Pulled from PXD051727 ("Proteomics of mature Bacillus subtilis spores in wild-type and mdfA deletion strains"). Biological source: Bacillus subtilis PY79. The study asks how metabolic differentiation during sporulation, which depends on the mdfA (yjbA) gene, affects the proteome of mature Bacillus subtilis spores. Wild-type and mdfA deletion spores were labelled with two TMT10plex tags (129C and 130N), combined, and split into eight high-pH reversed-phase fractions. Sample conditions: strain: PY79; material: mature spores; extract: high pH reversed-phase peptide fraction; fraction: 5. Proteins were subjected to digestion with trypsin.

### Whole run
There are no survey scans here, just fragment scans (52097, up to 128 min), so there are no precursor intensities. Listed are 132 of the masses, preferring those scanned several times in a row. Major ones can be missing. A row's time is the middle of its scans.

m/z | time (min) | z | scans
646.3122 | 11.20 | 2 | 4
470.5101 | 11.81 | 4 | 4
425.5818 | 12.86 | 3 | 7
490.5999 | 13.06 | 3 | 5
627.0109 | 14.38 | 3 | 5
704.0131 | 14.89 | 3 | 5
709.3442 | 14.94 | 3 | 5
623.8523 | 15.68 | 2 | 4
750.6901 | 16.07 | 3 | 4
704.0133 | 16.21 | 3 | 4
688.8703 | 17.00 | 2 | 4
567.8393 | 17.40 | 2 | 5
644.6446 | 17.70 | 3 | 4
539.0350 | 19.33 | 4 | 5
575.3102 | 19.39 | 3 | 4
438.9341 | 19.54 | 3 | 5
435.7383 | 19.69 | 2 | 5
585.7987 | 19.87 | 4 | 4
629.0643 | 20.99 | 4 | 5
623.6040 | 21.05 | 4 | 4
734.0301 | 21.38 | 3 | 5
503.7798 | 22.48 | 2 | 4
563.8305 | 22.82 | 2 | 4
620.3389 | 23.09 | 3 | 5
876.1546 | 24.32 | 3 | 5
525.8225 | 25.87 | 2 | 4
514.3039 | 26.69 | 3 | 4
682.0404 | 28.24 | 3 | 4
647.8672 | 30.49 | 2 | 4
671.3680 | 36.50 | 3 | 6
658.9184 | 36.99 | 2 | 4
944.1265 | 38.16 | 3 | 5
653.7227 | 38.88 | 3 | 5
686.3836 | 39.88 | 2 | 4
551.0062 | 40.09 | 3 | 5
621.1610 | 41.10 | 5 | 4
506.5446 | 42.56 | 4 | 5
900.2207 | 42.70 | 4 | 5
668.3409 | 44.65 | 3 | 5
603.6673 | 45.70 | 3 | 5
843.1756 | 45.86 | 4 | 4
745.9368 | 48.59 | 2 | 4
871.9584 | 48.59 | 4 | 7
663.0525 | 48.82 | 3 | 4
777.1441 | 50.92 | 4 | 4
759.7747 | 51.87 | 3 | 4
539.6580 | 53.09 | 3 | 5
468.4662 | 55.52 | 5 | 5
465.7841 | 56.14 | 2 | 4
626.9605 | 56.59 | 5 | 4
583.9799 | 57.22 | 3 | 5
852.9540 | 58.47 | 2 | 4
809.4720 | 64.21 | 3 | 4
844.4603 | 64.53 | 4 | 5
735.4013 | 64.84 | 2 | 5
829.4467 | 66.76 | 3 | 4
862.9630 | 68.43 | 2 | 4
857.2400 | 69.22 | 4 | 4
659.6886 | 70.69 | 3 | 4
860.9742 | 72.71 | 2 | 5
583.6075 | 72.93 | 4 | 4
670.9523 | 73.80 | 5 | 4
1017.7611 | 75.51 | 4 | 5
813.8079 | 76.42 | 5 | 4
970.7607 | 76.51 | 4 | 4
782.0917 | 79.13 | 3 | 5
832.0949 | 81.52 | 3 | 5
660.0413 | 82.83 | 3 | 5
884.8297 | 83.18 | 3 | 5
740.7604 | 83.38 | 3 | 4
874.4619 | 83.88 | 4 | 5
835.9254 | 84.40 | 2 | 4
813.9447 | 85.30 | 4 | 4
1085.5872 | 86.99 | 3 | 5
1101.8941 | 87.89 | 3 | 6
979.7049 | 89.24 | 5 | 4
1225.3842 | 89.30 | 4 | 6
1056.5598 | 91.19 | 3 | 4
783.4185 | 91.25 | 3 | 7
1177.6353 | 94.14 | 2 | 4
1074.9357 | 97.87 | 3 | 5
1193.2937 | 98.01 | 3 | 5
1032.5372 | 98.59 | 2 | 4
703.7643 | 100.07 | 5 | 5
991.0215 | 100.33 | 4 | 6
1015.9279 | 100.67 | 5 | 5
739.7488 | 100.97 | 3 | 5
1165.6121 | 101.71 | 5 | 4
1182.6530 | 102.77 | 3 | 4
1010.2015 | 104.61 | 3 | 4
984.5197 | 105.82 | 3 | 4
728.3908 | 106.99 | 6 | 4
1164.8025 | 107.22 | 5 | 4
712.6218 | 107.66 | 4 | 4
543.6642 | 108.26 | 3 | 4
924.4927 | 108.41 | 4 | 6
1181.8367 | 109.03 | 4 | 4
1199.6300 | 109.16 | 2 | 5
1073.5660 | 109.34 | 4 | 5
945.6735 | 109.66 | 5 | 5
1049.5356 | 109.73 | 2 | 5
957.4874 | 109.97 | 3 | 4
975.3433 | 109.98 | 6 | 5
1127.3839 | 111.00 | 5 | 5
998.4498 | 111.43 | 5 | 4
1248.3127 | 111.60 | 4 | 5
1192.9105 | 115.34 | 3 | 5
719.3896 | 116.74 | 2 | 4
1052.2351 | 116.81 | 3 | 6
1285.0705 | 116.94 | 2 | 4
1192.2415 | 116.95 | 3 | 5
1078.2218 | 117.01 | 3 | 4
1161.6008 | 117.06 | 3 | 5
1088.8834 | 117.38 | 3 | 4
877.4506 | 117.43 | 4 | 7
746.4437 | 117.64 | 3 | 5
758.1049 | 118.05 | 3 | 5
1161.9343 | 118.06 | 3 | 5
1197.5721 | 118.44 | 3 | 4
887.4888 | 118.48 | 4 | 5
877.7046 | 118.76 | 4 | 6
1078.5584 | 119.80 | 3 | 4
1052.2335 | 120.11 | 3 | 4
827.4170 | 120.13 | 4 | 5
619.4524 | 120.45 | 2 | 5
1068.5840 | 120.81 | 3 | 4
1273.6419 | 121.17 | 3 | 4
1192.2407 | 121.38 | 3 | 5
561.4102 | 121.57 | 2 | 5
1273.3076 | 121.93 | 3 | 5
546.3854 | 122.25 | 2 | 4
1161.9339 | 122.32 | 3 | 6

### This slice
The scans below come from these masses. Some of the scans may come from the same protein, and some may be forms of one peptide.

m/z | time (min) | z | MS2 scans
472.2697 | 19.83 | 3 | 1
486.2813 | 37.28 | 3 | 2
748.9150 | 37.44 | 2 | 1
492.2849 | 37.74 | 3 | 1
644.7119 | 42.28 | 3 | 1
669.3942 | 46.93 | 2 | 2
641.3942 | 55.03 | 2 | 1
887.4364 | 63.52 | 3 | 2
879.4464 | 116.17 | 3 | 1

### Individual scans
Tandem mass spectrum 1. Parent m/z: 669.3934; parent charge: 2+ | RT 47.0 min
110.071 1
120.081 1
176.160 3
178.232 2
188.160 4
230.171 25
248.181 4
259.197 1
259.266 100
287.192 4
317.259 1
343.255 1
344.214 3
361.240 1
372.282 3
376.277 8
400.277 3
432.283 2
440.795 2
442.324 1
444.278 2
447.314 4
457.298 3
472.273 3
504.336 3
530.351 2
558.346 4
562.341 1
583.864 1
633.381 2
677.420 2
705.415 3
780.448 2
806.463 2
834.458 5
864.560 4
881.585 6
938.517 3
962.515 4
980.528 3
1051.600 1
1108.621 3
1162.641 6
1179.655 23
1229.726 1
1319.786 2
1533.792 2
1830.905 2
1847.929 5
Putative peptide: (+229.16)-GLGTFEQK(+229.16)
Conf.: 0.99
Fragment matches:
y1 376.277
y2 504.336
y3 633.381
y4 780.448
y6 938.517
y7 1051.600
b1 287.192
b2 400.277
b3 457.298
b4 558.346
b5 705.415
b6 834.458
b7 962.515
a1 259.197
a2 372.282
a4 530.351
a5 677.420
a6 806.463
imm. F 120.081
tag ion 230.171

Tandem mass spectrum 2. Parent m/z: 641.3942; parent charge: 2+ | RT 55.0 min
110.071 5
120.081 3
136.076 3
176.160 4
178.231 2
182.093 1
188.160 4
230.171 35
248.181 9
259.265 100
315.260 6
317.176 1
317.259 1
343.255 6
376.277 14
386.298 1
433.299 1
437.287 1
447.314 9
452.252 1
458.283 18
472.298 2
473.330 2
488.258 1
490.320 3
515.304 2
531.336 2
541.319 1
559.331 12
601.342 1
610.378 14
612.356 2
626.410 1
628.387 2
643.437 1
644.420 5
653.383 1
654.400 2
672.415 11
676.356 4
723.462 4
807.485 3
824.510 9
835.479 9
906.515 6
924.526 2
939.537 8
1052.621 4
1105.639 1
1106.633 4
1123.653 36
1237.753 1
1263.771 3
Putative peptide: unassigned

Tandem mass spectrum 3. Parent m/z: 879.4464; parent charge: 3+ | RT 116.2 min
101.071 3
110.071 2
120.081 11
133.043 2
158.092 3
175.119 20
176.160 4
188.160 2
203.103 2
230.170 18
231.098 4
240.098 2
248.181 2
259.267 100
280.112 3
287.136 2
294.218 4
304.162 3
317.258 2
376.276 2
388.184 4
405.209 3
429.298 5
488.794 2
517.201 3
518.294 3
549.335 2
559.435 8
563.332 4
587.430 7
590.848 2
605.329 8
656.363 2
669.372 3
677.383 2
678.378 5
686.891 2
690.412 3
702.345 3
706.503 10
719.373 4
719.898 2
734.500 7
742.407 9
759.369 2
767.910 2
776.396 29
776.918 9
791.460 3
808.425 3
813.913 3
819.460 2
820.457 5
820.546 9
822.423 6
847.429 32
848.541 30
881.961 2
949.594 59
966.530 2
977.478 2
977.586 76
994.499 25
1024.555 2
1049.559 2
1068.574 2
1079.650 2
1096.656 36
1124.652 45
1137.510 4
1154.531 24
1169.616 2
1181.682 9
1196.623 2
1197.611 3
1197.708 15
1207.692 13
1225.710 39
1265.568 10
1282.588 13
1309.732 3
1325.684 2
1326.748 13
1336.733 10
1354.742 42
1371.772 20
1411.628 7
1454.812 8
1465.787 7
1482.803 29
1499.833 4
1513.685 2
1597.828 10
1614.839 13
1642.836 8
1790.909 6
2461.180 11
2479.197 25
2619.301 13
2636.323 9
Putative peptide: (+229.16)-K(+229.16)FNEFTEQC(+57.02)FAGNSLTER
Conf.: 0.99
Fragment matches:
y1 175.119
y2 304.162
y3 405.209
y4 518.294
y5 605.329
y6 719.373
y7 776.396
y8 847.429
y9 994.499
y10 1154.531
y11 1282.588
y12 1411.628
b1 587.430
b1(2+) 294.218
b2 734.500
b3 848.541
b4 977.586
b5 1124.652
b6 1225.710
b7 1354.742
b8 1482.803
b9 1642.836
y1-NH3 158.092
y2-NH3 287.136
y3-NH3 388.184
y6-NH3 702.345
y7-NH3 759.369
y9-NH3 977.478
y10-NH3 1137.510
y11-NH3 1265.568
b6-H2O 1207.692
b7-H2O 1336.733
b8-NH3 1465.787
a1 559.435
a2 706.503
a3 820.546
a4 949.594
a5 1096.656
a6 1197.708
a7 1326.748
a8 1454.812
a9 1614.839
precursor 2636.323
internal-TE-CO 203.103
internal-TE 231.098
imm. Q 101.071
imm. F 120.081
imm. C(cam) 133.043
tag ion 230.170

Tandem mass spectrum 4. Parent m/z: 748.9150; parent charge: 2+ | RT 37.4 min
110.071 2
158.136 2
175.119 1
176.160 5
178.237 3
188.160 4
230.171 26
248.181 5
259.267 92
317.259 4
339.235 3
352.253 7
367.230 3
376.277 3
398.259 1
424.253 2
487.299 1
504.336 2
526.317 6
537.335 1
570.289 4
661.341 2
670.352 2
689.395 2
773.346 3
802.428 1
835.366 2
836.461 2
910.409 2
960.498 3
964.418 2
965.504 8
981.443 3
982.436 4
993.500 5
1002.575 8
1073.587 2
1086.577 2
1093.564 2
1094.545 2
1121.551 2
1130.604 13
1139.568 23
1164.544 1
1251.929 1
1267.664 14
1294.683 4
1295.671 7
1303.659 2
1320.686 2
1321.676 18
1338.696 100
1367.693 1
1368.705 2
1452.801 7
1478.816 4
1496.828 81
Putative peptide: (+229.16)-HGLGTFEQK(+229.16) and a sodium ion in place of a proton (+21.982 Da), position not fixed by the fragments
Conf.: 0.40
Fragment matches:
y1 376.277
y2 504.336
y4 802.428
y6 960.498
y7 1073.587
y8 1130.604
b1 367.230
b2 424.253
b3 537.335
b7 993.500
b8 1121.551
a1 339.235
a7 965.504
a8 1093.564
precursor 1496.828
imm. H 110.071
tag ion 230.171

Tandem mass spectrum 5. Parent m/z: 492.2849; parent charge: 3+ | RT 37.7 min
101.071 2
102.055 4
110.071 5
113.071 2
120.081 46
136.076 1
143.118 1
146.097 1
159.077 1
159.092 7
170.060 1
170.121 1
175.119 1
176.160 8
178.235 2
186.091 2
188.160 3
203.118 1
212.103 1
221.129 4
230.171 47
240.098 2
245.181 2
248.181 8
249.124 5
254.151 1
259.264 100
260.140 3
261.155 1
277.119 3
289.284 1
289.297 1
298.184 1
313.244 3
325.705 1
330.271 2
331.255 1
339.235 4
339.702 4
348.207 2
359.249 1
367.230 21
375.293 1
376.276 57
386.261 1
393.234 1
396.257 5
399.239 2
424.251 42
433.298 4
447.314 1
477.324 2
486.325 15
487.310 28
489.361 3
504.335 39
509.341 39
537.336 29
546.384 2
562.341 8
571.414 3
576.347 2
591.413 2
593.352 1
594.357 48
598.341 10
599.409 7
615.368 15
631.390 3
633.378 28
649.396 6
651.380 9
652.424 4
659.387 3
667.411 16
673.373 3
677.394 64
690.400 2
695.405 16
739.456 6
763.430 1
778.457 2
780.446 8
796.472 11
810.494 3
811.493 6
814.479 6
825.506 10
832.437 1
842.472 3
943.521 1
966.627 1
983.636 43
Relative to scan 1, the neutral mass is about 137.06 Da heavier. Recurring here: that scan's y1, y2, y3 and y4. Moved by the same mass: scan 1's b1 to 424.251 (b2 here), b2 to 537.336 (b3 here), b3 to 594.357 (b4 here), b4 to 695.405 (b5 here), b5 to 842.472 (b6 here).
Putative peptide: (+229.16)-HGLGTFEQK(+229.16)
Conf.: 0.99
Fragment matches:
y1 376.276
y2 504.335
y3 633.378
y4 780.446
b1 367.230
b2 424.251
b3 537.336
b4 594.357
b5 695.405
b5(2+) 348.207
b6 842.472
y1-NH3 359.249
y2-H2O 486.325
y2-NH3 487.310
y3-H2O 615.368
b4-H2O 576.347
b5-H2O 677.394
a1 339.235
a2 396.257
a3 509.341
a5 667.411
a6 814.479
internal-GT 159.077
internal-TF-CO 221.129
internal-TF 249.124
internal-FE 277.119
imm. Q 101.071
imm. E 102.055
imm. H 110.071
imm. F 120.081
tag ion 230.171

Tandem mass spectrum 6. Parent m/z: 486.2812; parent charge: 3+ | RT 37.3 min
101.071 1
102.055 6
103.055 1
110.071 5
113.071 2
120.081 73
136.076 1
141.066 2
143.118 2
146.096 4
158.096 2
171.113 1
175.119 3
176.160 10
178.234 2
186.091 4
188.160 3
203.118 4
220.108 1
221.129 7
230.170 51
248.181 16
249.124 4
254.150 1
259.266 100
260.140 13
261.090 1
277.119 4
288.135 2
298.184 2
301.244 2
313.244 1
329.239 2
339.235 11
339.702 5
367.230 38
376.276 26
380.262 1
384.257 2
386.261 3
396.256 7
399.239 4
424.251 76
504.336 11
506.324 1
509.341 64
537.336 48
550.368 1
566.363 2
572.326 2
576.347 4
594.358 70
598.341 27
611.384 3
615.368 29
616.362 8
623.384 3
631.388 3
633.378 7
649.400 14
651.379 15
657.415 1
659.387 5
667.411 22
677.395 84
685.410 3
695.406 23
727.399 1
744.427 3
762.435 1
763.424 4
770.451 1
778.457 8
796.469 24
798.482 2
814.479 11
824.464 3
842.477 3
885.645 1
Relative to scan 5, this peptide measures about 18.01 Da lighter. Shared peaks include that scan's b1, b2, b3, b4, b5, b6, y1 and y2. Moved by the same mass: that scan's y3 to 615.368, y4 to 762.435.
Putative peptide: (+229.16)-HGLGTFE(-18.01)QK(+229.16)
Conf.: 0.85
Fragment matches:
y1 376.276
y2 504.336
y3 615.368
y4 762.435
b1 367.230
b2 424.251
b3 537.336
b4 594.358
b5 695.406
b6 842.477
y3-NH3 598.341
y4-H2O 744.427
b4-H2O 576.347
b5-H2O 677.395
b6-H2O 824.464
a1 339.235
a2 396.256
a3 509.341
a4 566.363
a5 667.411
a6 814.479
internal-GL-CO 143.118
internal-GL 171.113
internal-TF-CO 221.129
internal-TF 249.124
imm. Q 101.071
imm. H 110.071
imm. F 120.081
tag ion 230.170

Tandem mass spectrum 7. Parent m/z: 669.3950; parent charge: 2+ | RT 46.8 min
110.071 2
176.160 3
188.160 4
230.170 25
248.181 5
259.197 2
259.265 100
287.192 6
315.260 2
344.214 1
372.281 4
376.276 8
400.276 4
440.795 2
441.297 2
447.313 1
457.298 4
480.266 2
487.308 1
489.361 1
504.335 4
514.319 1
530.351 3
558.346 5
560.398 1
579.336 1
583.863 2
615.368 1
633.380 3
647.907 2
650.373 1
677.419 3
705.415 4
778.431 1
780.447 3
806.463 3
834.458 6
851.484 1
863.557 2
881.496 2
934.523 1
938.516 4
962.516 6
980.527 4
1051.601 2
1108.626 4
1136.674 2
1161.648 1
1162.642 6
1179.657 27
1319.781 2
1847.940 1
The same precursor as scan 1 and at about the same time. Recurring here: scan 1's b6, b7, y1, y2, y3, y4, y6 and y7.
Putative peptide: (+229.16)-GLGTFEQK(+229.16)
Conf.: 0.99
Fragment matches:
y1 376.276
y2 504.335
y3 633.380
y4 780.447
y5 881.496
y6 938.516
y7 1051.601
b1 287.192
b2 400.276
b3 457.298
b4 558.346
b5 705.415
b6 834.458
b7 962.516
y2-NH3 487.308
y3-H2O 615.368
a1 259.197
a2 372.281
a4 530.351
a5 677.419
a6 806.463
a7 934.523
tag ion 230.170

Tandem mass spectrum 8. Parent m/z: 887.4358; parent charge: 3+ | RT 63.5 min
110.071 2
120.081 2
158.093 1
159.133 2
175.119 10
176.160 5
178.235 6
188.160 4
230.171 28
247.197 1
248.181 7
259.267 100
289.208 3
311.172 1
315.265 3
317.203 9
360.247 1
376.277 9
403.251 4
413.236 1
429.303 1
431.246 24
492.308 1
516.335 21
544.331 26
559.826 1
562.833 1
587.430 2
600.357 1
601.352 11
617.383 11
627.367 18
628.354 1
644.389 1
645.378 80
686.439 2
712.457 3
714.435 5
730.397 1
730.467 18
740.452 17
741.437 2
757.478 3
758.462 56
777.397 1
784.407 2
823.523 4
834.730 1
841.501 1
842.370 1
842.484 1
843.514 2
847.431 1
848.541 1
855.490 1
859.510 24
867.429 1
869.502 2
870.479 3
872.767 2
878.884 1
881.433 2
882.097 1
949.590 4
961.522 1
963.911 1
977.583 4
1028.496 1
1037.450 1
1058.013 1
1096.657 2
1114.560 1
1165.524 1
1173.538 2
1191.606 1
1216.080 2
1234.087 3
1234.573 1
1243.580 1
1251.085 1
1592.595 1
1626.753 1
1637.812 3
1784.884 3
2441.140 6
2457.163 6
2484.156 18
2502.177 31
Putative peptide: (+229.16)-K(+229.16)FNEFTEQC(+57.02)FAGNSLTER plus an aluminium ion in place of three protons (+23.958 Da), site not determined
Conf.: 0.40
Fragment matches:
y1 175.119
y8 847.431
y14(2+) 842.370
y16(2+) 963.911
y17(2+) 1037.450
b1 587.430
b3 848.541
b4 977.583
b5(2+) 562.833
b13(2+) 1028.496
b17(2+) 1243.580
y1-NH3 158.093
b17-H2O(2+) 1234.573
a4 949.590
precursor-H2O(3+) 881.433
imm. F 120.081
tag ion 230.171

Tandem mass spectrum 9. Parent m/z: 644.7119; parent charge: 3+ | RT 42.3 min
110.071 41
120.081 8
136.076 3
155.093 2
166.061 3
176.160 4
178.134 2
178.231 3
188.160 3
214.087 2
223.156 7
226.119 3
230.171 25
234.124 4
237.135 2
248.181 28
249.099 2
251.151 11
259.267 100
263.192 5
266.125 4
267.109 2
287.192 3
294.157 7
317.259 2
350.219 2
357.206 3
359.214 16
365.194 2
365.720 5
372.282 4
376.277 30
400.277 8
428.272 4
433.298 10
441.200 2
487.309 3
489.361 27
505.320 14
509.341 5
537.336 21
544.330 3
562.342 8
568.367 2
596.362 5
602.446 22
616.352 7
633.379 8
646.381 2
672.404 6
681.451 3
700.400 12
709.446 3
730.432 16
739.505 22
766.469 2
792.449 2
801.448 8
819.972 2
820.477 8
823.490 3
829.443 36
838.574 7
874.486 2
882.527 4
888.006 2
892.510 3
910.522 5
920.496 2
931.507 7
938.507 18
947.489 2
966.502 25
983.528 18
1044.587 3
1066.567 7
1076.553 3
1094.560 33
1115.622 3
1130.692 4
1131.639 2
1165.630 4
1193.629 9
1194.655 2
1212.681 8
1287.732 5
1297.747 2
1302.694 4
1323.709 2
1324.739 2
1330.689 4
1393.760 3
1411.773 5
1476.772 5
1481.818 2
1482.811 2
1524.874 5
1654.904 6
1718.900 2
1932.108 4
Putative peptide: (+229.16)-GLHYEHQVHLLK(+229.16)
Conf.: 0.99
Fragment matches:
y1 376.277
y2 489.361
y3 602.446
y4 739.505
y5 838.574
b1 287.192
b2 400.277
b3 537.336
b4 700.400
b5 829.443
b6 966.502
b7 1094.560
b8 1193.629
b9 1330.689
b7-H2O 1076.553
a2 372.282
a3 509.341
a4 672.404
a5 801.448
a6 938.507
a7 1066.567
a8 1165.630
a9 1302.694
internal-VHL 350.219
internal-HQV 365.194
imm. H 110.071
imm. Y 136.076
tag ion 230.171

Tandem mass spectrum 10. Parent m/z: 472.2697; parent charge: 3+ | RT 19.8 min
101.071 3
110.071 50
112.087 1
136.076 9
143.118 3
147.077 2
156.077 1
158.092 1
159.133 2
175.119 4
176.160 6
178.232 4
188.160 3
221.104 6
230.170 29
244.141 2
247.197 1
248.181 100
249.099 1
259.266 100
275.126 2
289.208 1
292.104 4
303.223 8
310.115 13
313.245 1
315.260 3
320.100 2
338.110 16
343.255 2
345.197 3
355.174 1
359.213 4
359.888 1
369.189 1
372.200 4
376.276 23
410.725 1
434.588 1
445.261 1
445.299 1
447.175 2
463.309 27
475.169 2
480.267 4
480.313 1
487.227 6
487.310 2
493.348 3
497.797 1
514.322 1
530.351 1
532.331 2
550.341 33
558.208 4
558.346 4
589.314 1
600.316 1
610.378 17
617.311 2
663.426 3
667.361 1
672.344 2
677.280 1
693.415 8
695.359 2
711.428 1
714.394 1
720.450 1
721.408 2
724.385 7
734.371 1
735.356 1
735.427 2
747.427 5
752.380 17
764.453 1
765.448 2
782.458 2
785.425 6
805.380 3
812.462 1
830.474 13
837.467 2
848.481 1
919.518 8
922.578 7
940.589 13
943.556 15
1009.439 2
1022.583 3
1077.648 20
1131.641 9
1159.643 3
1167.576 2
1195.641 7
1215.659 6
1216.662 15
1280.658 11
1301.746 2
Putative peptide: (+229.16)-YSQSGISSK(+229.16)
Conf.: 0.99
Fragment matches:
y1 376.276
y2 463.309
y3 550.341
y4 663.426
y5 720.450
b2 480.267
b4 695.359
b5 752.380
y2-H2O 445.299
y3-H2O 532.331
b5-H2O 734.371
b5-NH3 735.356
a4 667.361
a5 724.385
imm. Q 101.071
imm. Y 136.076
tag ion 230.170

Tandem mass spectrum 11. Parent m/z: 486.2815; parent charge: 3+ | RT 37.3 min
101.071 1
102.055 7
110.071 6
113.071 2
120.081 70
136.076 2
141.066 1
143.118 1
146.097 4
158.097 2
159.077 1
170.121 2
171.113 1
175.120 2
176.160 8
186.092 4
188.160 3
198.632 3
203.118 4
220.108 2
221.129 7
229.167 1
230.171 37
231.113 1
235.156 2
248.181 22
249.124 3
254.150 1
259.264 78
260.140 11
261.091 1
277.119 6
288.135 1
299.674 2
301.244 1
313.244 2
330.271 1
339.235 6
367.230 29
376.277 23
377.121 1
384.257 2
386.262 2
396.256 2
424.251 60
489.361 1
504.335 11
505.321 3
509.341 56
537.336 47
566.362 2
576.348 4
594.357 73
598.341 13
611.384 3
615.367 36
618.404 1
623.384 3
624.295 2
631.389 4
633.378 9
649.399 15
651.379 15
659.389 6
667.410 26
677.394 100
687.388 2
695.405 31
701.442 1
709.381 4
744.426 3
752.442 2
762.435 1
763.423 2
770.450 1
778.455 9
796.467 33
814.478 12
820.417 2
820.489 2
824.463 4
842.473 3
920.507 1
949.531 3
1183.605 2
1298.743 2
Same precursor as scan 6 and at about the same time. Recurring here: that scan's b3, b4, b5, b6, y1, y2, y3 and y4.
Putative peptide: (+229.16)-HGLGTFE(-18.01)QK(+229.16)
Conf.: 0.90
Fragment matches:
y1 376.277
y2 504.335
y3 615.367
y4 762.435
y6 920.507
b1 367.230
b2 424.251
b3 537.336
b4 594.357
b5 695.405
b6 842.473
y3-NH3 598.341
y3-NH3(2+) 299.674
y4-H2O 744.426
b4-H2O 576.348
b5-H2O 677.394
b6-H2O 824.463
a1 339.235
a2 396.256
a3 509.341
a4 566.362
a5 667.410
a6 814.478
internal-GT-H2O 141.066
internal-GL-CO 143.118
internal-GT 159.077
internal-GL 171.113
internal-TF-CO 221.129
internal-TF-H2O 231.113
internal-TF 249.124
imm. Q 101.071
imm. H 110.071
imm. F 120.081
tag ion 230.171

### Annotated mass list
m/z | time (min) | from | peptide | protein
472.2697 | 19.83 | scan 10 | (+229.16)-YSQSGISSK(+229.16) | ytzH
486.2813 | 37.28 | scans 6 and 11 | (+229.16)-HGLGTFE(-18.01)QK(+229.16) | yurZ
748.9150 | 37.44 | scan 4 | (+229.16)-HGLGTFEQK(+229.16) and a sodium ion in place of a proton (+21.982 Da), position not fixed by the fragments (only a guess) | yurZ, if the peptide is right
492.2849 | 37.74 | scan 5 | (+229.16)-HGLGTFEQK(+229.16) | yurZ
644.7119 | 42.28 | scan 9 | (+229.16)-GLHYEHQVHLLK(+229.16) | ytzH
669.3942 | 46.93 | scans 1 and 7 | (+229.16)-GLGTFEQK(+229.16) | yurZ
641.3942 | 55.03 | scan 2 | unlabelled | -
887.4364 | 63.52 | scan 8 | (+229.16)-K(+229.16)FNEFTEQC(+57.02)FAGNSLTER and an aluminium ion in place of three protons (+23.958 Da), position not fixed by the fragments (only a guess) | yurZ, if the peptide is right
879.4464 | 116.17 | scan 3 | (+229.16)-K(+229.16)FNEFTEQC(+57.02)FAGNSLTER | yurZ

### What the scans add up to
- Scans 1, 3, 5, 6, 7 and 11: 3 peptides of Uncharacterized protein YurZ (yurZ, O32166). These scans cover residues 22-30 and 37-54 of its 125 residues. Scans 4 and 8 may belong here too.
- Scans 9 and 10: 2 peptides of Uncharacterized protein YtzH (ytzH, O32066). These scans cover residues 2-13 and 60-68 of its 92 residues.